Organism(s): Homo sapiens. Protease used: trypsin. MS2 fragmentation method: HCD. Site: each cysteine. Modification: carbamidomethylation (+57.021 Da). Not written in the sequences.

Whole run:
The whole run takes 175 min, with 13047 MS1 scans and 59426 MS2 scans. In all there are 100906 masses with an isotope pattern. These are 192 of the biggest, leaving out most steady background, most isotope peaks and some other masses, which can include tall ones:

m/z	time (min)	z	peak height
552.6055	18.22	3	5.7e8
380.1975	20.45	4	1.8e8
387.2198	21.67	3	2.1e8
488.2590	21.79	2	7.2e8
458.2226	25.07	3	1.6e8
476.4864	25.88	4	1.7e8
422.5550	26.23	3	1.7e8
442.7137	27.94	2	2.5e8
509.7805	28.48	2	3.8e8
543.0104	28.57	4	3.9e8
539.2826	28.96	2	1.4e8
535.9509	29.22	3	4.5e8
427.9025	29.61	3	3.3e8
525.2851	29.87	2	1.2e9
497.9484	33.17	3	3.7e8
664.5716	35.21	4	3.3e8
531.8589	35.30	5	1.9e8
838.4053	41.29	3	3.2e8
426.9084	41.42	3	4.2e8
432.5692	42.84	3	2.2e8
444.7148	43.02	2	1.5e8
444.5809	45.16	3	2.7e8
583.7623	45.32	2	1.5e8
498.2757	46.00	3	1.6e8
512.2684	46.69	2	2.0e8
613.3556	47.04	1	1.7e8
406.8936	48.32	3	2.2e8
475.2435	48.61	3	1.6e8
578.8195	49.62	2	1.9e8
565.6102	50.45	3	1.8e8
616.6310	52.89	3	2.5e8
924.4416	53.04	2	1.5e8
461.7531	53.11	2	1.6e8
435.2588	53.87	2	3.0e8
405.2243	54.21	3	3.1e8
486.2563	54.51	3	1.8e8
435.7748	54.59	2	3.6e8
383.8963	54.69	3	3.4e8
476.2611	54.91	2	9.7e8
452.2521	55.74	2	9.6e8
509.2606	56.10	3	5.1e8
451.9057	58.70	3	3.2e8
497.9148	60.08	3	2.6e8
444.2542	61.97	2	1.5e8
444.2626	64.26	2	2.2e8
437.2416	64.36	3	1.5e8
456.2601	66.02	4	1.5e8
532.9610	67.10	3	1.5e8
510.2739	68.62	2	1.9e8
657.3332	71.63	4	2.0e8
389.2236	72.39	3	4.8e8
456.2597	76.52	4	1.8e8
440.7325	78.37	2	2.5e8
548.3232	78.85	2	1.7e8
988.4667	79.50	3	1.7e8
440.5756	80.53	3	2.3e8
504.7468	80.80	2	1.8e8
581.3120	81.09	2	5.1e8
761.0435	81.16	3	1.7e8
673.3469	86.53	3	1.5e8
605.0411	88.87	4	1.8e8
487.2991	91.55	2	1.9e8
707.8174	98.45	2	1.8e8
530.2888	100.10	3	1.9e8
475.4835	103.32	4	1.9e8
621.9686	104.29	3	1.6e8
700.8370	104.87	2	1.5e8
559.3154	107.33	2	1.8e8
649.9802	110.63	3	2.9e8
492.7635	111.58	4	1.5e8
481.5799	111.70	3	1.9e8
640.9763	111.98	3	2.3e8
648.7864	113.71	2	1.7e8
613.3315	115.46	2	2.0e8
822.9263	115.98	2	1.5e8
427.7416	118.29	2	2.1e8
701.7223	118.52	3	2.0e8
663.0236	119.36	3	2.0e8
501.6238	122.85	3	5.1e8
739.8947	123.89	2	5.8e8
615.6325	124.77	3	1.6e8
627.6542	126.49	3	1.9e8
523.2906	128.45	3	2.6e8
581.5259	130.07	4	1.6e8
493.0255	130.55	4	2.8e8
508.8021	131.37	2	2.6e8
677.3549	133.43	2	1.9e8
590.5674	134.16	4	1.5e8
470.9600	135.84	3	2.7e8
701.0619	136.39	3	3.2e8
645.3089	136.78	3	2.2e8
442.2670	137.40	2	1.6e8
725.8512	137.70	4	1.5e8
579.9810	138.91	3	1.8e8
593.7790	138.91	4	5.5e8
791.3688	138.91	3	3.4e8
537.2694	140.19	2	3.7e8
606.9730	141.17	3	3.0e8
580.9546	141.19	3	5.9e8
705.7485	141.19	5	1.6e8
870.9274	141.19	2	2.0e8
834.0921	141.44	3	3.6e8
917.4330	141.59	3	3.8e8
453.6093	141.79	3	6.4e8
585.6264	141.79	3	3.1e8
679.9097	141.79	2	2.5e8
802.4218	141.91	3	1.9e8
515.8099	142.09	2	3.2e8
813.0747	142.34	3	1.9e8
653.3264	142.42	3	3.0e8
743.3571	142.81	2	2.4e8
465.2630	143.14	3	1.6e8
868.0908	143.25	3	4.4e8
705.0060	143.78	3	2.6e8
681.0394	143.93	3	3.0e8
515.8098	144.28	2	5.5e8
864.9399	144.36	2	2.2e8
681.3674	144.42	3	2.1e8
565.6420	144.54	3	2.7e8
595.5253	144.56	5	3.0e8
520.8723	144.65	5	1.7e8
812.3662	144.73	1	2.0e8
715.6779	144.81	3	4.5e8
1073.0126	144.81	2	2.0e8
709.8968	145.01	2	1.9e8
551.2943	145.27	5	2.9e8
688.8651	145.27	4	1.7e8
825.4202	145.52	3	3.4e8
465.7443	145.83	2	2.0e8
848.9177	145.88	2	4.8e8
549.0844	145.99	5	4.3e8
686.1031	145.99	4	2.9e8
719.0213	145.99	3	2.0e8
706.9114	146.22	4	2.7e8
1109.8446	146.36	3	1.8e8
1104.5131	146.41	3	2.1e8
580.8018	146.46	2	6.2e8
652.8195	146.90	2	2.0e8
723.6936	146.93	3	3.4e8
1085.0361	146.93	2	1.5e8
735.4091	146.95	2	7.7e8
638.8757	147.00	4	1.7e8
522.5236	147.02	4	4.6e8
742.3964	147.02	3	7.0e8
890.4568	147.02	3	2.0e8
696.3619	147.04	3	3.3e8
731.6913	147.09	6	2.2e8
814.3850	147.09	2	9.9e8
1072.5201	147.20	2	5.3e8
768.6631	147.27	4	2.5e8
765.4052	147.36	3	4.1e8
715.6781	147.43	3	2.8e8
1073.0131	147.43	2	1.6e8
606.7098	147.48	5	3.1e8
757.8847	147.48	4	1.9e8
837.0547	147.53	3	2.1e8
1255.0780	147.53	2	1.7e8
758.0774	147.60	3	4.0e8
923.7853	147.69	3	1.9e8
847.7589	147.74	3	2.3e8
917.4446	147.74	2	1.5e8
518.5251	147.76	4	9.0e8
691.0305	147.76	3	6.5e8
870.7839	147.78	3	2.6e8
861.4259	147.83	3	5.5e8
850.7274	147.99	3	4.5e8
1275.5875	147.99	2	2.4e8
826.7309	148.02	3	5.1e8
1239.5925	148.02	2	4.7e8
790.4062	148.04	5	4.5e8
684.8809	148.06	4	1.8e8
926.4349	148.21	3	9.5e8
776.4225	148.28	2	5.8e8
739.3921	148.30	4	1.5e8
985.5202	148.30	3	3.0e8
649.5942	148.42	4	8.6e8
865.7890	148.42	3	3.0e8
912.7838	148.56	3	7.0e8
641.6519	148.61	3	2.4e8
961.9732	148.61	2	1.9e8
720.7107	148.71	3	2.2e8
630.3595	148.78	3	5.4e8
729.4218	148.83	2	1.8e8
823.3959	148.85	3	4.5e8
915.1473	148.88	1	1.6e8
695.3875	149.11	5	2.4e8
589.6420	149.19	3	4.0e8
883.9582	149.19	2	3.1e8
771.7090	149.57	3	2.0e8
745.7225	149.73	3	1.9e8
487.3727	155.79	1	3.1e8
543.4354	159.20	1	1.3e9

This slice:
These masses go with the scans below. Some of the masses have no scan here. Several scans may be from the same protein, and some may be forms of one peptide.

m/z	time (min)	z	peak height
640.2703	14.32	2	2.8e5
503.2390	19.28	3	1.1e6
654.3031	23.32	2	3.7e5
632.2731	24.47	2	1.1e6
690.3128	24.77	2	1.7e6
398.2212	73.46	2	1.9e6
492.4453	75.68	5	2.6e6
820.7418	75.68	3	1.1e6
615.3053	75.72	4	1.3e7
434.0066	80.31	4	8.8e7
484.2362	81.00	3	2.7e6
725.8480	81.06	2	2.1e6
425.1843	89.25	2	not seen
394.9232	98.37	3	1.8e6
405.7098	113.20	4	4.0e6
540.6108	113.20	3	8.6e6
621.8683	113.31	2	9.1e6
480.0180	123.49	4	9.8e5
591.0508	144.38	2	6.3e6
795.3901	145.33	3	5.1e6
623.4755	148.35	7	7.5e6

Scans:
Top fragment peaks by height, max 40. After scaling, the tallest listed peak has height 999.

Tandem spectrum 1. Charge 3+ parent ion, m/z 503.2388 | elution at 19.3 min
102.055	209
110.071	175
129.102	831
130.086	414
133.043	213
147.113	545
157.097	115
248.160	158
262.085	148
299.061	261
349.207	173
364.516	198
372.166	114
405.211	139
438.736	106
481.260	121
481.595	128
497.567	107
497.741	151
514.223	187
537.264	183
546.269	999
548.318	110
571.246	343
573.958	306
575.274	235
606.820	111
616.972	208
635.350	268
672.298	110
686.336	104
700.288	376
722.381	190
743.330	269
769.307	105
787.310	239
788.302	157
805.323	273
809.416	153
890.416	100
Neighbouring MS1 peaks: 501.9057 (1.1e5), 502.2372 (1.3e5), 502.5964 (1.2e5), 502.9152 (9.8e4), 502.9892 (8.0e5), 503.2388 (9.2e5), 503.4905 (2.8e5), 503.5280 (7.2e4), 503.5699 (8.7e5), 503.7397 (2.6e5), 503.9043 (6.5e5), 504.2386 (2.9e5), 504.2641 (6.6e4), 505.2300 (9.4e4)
Peptide: [+42.0106]-ARENGESSSSWKK
Probability: 90%
Interpreted peaks:
* 147.113 = y1
* 548.318 = y4
* 635.350 = y5
* 722.381 = y6
* 809.416 = y7
* 405.211 = y7 2+
* 129.102 = y1-H2O
* 130.086 = y1-NH3
* 769.307 = b7-NH3
* 672.298 = b12-H2O 2+
* 497.567 = parent-NH3 3+
* 102.055 = E immonium

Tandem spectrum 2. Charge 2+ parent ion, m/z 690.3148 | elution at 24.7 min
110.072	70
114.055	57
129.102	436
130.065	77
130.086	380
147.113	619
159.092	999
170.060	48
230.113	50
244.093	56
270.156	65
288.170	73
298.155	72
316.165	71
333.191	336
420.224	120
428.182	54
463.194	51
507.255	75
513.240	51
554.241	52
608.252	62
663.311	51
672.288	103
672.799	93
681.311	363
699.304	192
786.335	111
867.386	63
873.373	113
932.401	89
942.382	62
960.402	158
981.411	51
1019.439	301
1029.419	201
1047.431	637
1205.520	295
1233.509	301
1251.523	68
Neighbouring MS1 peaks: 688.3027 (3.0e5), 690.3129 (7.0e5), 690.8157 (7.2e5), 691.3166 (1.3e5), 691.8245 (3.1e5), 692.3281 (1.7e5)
Peptide: [+42.0106]-ARENGESSSSWK
Probability: 99%
Interpreted peaks:
* 147.113 = y1
* 333.191 = y2
* 420.224 = y3
* 507.255 = y4
* 681.311 = y6
* 867.386 = y8
* 981.411 = y9
* 114.055 = b1
* 270.156 = b2
* 513.240 = b4
* 699.304 = b6
* 786.335 = b7
* 873.373 = b8
* 960.402 = b9
* 1047.431 = b10
* 1233.509 = b11
* 129.102 = y1-H2O
* 130.086 = y1-NH3
* 316.165 = y2-NH3
* 663.311 = y6-H2O
* 428.182 = b8-H2O 2+
* 942.382 = b9-H2O
* 1029.419 = b10-H2O
* 608.252 = b11-H2O 2+
* 932.401 = a9
* 1019.439 = a10
* 1205.520 = a11
* 244.093 = int EN
* 159.092 = W immonium

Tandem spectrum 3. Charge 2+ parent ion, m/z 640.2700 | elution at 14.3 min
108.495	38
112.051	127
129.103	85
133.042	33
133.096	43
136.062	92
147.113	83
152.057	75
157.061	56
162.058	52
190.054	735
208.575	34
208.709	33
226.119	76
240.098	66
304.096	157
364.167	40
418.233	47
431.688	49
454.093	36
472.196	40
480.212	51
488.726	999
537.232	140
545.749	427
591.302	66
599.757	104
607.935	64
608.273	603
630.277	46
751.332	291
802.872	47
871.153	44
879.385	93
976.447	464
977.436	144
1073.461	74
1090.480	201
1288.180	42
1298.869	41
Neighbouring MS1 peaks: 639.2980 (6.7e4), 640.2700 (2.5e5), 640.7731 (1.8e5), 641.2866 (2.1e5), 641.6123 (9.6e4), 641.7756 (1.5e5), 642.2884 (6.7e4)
Peptide: [+42.0106]-M[+15.9949]NPQCARCGK
Probability: 99%
Interpreted peaks:
* 147.113 = y1
* 364.167 = y3
* 591.302 = y5
* 751.332 = y6
* 879.385 = y7
* 976.447 = y8
* 488.726 = y8 2+
* 1090.480 = y9
* 545.749 = y9 2+
* 190.054 = b1
* 304.096 = b2
* 129.103 = y1-H2O
* 431.688 = y7-NH3 2+
* 480.212 = y8-NH3 2+
* 1073.461 = y9-NH3
* 537.232 = y9-NH3 2+
* 240.098 = b2-CH4SO
* 162.058 = a1
* 608.273 = parent-CH4SO 2+
* 226.119 = int PQ
* 133.042 = C(cam) immonium

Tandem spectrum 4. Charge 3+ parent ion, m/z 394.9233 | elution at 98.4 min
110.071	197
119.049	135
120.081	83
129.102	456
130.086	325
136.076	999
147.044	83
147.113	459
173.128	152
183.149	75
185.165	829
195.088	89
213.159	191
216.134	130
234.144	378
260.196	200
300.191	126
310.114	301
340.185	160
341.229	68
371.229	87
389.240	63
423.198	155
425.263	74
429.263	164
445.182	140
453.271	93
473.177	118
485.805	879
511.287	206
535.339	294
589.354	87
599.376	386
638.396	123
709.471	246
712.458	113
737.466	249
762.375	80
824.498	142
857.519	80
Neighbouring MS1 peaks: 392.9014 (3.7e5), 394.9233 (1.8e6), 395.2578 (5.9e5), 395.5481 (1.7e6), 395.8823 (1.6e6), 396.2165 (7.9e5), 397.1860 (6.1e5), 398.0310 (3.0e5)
Peptide: LVIARLPSVSK
Probability: 99%
Interpreted peaks:
* 147.113 = y1
* 234.144 = y2
* 857.519 = y8
* 429.263 = y8 2+
* 485.805 = y9 2+
* 535.339 = y10 2+
* 213.159 = b2
* 129.102 = y1-H2O
* 130.086 = y1-NH3
* 216.134 = y2-H2O
* 185.165 = a2
* 341.229 = int IAR
Probably co-isolated: YDGHLPIEIK (3+), giving y2 260.196, y3 389.240, b4 473.177, y5 599.376, y6 712.458

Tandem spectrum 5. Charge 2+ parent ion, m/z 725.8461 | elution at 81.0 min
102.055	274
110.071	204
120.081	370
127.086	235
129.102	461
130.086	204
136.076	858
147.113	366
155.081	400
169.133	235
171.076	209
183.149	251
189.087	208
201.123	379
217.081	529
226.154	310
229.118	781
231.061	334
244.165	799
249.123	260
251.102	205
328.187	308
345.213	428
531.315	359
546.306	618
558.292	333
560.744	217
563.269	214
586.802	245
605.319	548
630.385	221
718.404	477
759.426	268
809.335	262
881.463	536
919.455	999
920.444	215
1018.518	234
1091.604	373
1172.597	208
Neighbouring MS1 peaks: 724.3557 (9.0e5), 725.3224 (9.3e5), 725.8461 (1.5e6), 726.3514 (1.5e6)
Peptide: DDEPLYIGNRMK
Probability: 90%
Interpreted peaks:
* 147.113 = y1
* 605.319 = y5
* 718.404 = y6
* 881.463 = y7
* 1091.604 = y9
* 546.306 = y9 2+
* 231.061 = b2
* 129.102 = y1-H2O
* 130.086 = y1-NH3
* 102.055 = E immonium
* 136.076 = Y immonium

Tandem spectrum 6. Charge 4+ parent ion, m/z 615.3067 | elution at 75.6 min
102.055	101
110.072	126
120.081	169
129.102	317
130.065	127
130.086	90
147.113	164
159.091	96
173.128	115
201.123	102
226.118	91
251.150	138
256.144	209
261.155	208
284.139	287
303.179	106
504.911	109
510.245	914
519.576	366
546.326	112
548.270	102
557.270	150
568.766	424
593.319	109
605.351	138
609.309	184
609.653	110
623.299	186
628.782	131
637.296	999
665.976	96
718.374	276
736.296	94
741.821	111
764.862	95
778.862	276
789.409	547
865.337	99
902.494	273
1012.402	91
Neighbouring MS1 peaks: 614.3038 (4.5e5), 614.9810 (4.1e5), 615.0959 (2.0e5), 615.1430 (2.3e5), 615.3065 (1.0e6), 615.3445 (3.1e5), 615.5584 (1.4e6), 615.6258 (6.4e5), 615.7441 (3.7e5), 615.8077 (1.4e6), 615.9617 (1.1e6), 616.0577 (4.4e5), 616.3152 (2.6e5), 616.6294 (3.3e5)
Peptide: RYTCEQAARHPWIAGDTALNK
Probability: 90%
Interpreted peaks:
* 147.113 = y1
* 261.155 = y2
* 546.326 = y5
* 718.374 = y7
* 789.409 = y8
* 902.494 = y9
* 593.319 = y11 2+
* 568.766 = b9 2+
* 637.296 = b10 2+
* 778.862 = b12 2+
* 519.576 = b12 3+
* 557.270 = b13 3+
* 129.102 = y1-H2O
* 130.086 = y1-NH3
* 628.782 = b10-NH3 2+
* 256.144 = int PW-CO
* 284.139 = int PW
* 102.055 = E immonium
* 110.072 = H immonium
* 159.091 = W immonium

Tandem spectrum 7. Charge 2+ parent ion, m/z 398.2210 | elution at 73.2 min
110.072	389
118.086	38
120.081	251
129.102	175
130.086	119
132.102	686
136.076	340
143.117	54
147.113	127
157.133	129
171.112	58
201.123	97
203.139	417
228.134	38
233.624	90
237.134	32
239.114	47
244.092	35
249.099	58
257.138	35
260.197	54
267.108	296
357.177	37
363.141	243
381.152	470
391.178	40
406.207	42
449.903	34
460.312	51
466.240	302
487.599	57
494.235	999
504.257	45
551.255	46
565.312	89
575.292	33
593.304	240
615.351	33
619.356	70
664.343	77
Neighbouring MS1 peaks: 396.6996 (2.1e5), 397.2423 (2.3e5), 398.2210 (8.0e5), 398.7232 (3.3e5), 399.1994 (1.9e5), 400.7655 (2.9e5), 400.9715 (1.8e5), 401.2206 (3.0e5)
Peptide: HENIVAL
Probability: 95%
Interpreted peaks:
* 132.102 = y1
* 203.139 = y2
* 267.108 = b2
* 381.152 = b3
* 494.235 = b4
* 593.304 = b5
* 664.343 = b6
* 249.099 = b2-H2O
* 363.141 = b3-H2O
* 575.292 = b5-H2O
* 239.114 = a2
* 466.240 = a4
* 565.312 = a5
* 143.117 = int VA-CO
* 171.112 = int VA
* 228.134 = int NI
* 244.092 = int EN
* 357.177 = int ENI
* 110.072 = H immonium

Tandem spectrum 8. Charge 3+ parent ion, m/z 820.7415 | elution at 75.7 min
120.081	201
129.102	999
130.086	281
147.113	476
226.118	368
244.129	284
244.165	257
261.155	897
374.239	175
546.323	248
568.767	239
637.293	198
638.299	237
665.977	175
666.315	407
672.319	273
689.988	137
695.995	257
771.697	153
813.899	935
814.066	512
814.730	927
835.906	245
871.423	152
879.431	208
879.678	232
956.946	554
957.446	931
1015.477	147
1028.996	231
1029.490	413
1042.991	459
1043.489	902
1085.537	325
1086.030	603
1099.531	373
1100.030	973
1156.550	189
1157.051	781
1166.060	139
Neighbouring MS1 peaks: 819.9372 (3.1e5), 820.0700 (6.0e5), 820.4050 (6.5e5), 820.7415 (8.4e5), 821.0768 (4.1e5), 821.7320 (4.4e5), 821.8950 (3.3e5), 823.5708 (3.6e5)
Peptide: RYTCEQAARHPWIAGDTALNK picked at isotope +2
Probability: 90%
Interpreted peaks:
* 147.113 = y1
* 261.155 = y2
* 374.239 = y3
* 546.323 = y5
* 568.767 = b9 2+
* 637.293 = b10 2+
* 956.946 = b16 2+
* 1042.991 = b18 2+
* 1099.531 = b19 2+
* 1156.550 = b20 2+
* 129.102 = y1-H2O
* 130.086 = y1-NH3
* 244.129 = y2-NH3
* 814.066 = parent-H2O 3+
* 957.446 = b16 2+ M+1
* 1043.489 = b18 2+ M+1
* 1100.030 = b19 2+ M+1
* 1157.051 = b20 2+ M+1

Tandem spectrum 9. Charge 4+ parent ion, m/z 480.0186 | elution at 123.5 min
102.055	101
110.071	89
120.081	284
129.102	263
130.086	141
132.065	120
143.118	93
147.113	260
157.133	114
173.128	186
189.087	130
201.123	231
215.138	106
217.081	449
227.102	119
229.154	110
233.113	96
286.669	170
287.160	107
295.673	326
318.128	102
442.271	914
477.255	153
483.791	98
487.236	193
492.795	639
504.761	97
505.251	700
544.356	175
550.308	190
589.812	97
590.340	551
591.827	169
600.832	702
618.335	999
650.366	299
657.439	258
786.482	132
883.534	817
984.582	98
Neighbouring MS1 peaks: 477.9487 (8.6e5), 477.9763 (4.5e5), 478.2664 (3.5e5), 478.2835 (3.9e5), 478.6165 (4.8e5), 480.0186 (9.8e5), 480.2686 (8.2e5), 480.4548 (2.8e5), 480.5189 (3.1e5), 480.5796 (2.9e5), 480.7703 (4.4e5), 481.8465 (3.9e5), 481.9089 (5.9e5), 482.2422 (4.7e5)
Peptide: GRGFSIVTDTPELQRLK
Probability: 99%
Interpreted peaks:
* 147.113 = y1
* 544.356 = y4
* 657.439 = y5
* 786.482 = y6
* 883.534 = y7
* 442.271 = y7 2+
* 984.582 = y8
* 492.795 = y8 2+
* 550.308 = y9 2+
* 600.832 = y10 2+
* 650.366 = y11 2+
* 505.251 = b5
* 618.335 = b6
* 129.102 = y1-H2O
* 130.086 = y1-NH3
* 483.791 = y8-H2O 2+
* 591.827 = y10-H2O 2+
* 487.236 = b5-H2O
* 477.255 = a5
* 590.340 = a6
* 173.128 = int SI-CO
* 189.087 = int TD-CO
* 201.123 = int SI
* 217.081 = int TD
* 227.102 = int PE
* 318.128 = int TDT
* 102.055 = E immonium
* 120.081 = F immonium

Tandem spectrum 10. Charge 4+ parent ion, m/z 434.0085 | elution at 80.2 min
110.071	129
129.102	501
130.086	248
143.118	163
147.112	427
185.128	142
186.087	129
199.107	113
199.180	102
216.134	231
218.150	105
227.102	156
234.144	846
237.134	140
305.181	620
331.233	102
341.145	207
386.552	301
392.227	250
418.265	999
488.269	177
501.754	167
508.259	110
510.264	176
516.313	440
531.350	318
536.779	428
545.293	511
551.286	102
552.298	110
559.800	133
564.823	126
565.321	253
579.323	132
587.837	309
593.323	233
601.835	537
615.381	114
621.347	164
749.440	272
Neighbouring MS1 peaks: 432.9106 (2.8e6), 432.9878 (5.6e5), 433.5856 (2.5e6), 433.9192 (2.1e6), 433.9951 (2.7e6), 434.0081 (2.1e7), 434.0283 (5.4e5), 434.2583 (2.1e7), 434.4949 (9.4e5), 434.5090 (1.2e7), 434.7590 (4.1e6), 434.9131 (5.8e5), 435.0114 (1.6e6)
Peptide: [-17.0265]-QVLDLYALFRLVTAK
Probability: 30%
Other candidates: GMTLVTPLQLLLFASK picked at isotope +1 20%
Interpreted peaks (first sequence):
* 147.112 = y1
* 218.150 = y2
* 418.265 = y4
* 531.350 = y5
* 552.298 = b5
* 601.835 = b10 2+
* 129.102 = y1-H2O
* 130.086 = y1-NH3
* 593.323 = b10-NH3 2+

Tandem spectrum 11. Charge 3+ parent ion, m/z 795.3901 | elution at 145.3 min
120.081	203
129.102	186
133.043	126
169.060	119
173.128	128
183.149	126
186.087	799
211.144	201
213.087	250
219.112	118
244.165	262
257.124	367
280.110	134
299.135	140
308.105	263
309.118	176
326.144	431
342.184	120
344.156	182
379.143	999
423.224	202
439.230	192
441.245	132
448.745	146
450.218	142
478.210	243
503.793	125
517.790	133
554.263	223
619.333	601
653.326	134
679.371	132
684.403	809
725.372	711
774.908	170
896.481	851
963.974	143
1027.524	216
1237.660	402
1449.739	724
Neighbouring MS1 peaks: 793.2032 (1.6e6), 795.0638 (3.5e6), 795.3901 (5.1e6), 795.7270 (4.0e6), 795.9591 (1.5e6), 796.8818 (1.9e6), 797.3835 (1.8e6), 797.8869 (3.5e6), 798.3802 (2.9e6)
Peptide: none found

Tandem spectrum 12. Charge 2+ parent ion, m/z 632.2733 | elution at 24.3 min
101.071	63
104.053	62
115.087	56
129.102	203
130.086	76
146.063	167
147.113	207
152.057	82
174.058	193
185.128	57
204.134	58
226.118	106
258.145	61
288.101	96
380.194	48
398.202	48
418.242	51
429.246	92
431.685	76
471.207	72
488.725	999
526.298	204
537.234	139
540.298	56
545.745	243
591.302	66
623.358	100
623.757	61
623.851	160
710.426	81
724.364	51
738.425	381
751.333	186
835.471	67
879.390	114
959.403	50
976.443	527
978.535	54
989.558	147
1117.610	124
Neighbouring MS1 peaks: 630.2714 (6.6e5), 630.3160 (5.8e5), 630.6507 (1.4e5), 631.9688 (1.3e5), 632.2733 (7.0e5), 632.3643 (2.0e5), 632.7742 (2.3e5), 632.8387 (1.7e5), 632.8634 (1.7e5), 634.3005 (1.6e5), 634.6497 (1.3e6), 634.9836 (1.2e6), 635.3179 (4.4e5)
Compared with scan 3, this peptide measures about 15.99 Da lighter. Recurring here: scan 3's y1, y5, y6, y7, y8, y8 2+ and y9 2+. Shifted by that mass: that scan's b1 to 174.058, b2 to 288.101.
Peptide: [+42.0106]-MNPQCARCGK
Probability: 99%
Interpreted peaks:
* 147.113 = y1
* 204.134 = y2
* 591.302 = y5
* 751.333 = y6
* 879.390 = y7
* 976.443 = y8
* 488.725 = y8 2+
* 545.745 = y9 2+
* 174.058 = b1
* 288.101 = b2
* 129.102 = y1-H2O
* 130.086 = y1-NH3
* 431.685 = y7-NH3 2+
* 537.234 = y9-NH3 2+
* 146.063 = a1
* 623.757 = parent-NH3 2+
* 226.118 = int PQ
* 101.071 = Q immonium
* 104.053 = M immonium

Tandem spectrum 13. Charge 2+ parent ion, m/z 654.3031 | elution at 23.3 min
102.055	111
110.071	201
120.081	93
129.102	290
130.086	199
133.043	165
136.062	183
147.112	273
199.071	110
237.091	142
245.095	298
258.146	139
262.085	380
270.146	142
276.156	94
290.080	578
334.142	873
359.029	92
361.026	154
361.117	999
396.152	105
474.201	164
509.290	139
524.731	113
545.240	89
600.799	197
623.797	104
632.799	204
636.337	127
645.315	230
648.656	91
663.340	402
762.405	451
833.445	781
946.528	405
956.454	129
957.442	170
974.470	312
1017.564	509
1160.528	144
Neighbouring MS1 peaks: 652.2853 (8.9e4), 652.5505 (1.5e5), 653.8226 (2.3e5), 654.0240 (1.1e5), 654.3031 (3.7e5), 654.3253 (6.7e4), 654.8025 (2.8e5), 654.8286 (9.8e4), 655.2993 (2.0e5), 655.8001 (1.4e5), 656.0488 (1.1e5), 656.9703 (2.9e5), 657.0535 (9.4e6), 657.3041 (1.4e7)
Peptide: FGEYQFLM[+15.9949]EK
Probability: 65%
Interpreted peaks:
* 147.112 = y1
* 276.156 = y2
* 974.470 = y7
* 1160.528 = y9
* 334.142 = b3
* 129.102 = y1-H2O
* 130.086 = y1-NH3
* 258.146 = y2-H2O
* 956.454 = y7-H2O
* 957.442 = y7-NH3
* 102.055 = E immonium
* 120.081 = F immonium
Probably co-isolated: CEALAVGRSSEK (2+), giving b2 290.080, b3 361.117, b4 474.201, b5 545.240, y6 663.340, y8 833.445, y9 946.528, y10 1017.564

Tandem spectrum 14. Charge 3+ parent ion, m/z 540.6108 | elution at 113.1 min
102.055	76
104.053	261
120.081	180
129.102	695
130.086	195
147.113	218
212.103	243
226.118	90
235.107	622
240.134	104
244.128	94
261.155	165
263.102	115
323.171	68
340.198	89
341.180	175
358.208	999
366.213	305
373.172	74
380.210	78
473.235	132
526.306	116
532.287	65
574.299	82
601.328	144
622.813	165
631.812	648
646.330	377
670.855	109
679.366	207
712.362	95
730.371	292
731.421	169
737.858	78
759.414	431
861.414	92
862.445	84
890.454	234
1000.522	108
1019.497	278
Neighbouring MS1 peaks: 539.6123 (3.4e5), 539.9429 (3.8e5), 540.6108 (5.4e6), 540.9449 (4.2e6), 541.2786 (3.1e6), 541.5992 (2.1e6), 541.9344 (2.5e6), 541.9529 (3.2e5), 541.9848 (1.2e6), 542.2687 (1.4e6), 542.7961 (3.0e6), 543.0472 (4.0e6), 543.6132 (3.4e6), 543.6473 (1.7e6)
Peptide: DFIRNLMEKDPNK
Probability: 99%
Interpreted peaks:
* 147.113 = y1
* 261.155 = y2
* 358.208 = y3
* 473.235 = y4
* 601.328 = y5
* 730.371 = y6
* 861.414 = y7
* 679.366 = y11 2+
* 263.102 = b2
* 532.287 = b4
* 646.330 = b5
* 759.414 = b6
* 380.210 = b6 2+
* 890.454 = b7
* 1019.497 = b8
* 574.299 = b9 2+
* 631.812 = b10 2+
* 129.102 = y1-H2O
* 130.086 = y1-NH3
* 244.128 = y2-NH3
* 340.198 = y3-H2O
* 341.180 = y3-NH3
* 712.362 = y6-H2O
* 670.855 = y11-NH3 2+
* 235.107 = a2
* 731.421 = a6
* 212.103 = int PN
* 373.172 = int EKD
* 102.055 = E immonium
* 104.053 = M immonium
* 120.081 = F immonium

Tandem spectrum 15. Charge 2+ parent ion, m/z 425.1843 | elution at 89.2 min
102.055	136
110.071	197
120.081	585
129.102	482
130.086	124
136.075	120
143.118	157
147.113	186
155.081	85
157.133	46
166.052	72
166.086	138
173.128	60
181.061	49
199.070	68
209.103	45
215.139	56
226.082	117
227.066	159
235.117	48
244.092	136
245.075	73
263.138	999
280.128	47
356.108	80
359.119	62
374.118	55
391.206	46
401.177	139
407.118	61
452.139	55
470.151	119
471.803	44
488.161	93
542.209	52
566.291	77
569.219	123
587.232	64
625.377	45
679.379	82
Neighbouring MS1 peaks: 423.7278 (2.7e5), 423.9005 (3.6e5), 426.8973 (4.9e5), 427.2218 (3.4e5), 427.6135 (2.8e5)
Peptide: EDENVPF
Probability: 98%
Interpreted peaks:
* 166.086 = y1
* 263.138 = y2
* 245.075 = b2
* 374.118 = b3
* 488.161 = b4
* 587.232 = b5
* 227.066 = b2-H2O
* 356.108 = b3-H2O
* 470.151 = b4-H2O
* 569.219 = b5-H2O
* 102.055 = a1
* 226.082 = int EN-H2O
* 244.092 = int EN
* 359.119 = int DEN
* 120.081 = F immonium

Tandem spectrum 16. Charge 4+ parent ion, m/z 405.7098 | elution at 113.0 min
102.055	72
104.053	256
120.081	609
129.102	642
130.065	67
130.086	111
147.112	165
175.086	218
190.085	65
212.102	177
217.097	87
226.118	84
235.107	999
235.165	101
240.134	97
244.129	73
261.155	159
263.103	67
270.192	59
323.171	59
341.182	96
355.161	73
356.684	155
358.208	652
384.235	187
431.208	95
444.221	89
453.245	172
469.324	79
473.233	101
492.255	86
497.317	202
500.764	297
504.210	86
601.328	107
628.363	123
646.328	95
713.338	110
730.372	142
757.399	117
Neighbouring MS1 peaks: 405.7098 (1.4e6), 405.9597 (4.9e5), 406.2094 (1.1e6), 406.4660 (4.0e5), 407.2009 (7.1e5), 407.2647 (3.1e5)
The same neutral mass as scan 14, at another charge and at about the same time. The peaks in common include scan 14's b2, b5, y1, y2, y3, y4, y5 and y6.
Peptide: DFIRNLMEKDPNK
Probability: 99%
Interpreted peaks:
* 147.112 = y1
* 261.155 = y2
* 358.208 = y3
* 473.233 = y4
* 601.328 = y5
* 730.372 = y6
* 244.129 = y6 3+
* 431.208 = y7 2+
* 453.245 = y11 3+
* 263.103 = b2
* 646.328 = b5
* 129.102 = y1-H2O
* 130.086 = y1-NH3
* 341.182 = y3-NH3
* 713.338 = y6-NH3
* 356.684 = y6-H2O 2+
* 235.107 = a2
* 212.102 = int PN
* 270.192 = int IR
* 384.235 = int IRN
* 497.317 = int IRNL
* 504.210 = int MEKD
* 102.055 = E immonium
* 104.053 = M immonium
* 120.081 = F immonium

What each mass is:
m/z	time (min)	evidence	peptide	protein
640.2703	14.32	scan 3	[+42.0106]-M[+15.9949]NPQCARCGK	NEBL
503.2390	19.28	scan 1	[+42.0106]-ARENGESSSSWKK	CAMK1D
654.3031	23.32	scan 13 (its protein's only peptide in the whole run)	FGEYQFLM[+15.9949]EK (uncertain)	TIFA, if the peptide is right (rests on one peptide)
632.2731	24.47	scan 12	[+42.0106]-MNPQCARCGK	NEBL
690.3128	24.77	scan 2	[+42.0106]-ARENGESSSSWK	CAMK1D
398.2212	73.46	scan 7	HENIVAL	CAMK1D (or a close relative)
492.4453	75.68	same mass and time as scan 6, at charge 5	RYTCEQAARHPWIAGDTALNK	CAMK1D
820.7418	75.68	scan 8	RYTCEQAARHPWIAGDTALNK picked at isotope +2	CAMK1D
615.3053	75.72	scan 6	RYTCEQAARHPWIAGDTALNK	CAMK1D
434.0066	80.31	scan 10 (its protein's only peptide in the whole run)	[-17.0265]-QVLDLYALFRLVTAK (only a guess)	ARID3C, if the peptide is right (rests on one peptide)
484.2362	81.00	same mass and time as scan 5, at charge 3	DDEPLYIGNRMK	NFASC
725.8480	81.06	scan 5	DDEPLYIGNRMK	NFASC
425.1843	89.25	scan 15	EDENVPF	RALA
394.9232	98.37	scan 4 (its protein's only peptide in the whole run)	LVIARLPSVSK	TBCEL (rests on one peptide)
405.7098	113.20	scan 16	DFIRNLMEKDPNK	CAMK1D
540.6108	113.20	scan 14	DFIRNLMEKDPNK	CAMK1D
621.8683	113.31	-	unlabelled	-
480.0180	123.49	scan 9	GRGFSIVTDTPELQRLK	NEBL
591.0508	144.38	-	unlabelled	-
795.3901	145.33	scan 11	unlabelled	-
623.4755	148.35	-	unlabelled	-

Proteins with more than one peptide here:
- Scans 1, 2, 6, 7, 8, 14 and 16: 5 peptides of Calcium/calmodulin-dependent protein kinase type 1D (CAMK1D, Q8IU85). These scans cover residues 2-14, 78-84 and 254-287 of its 385 residues. 1 of the peptides could also come from a close relative.
- Scans 3, 9 and 12: 2 peptides of Isoform 2 of Nebulette (NEBL, O76041-2). These scans cover residues 1-10 and 95-111 of its 270 residues.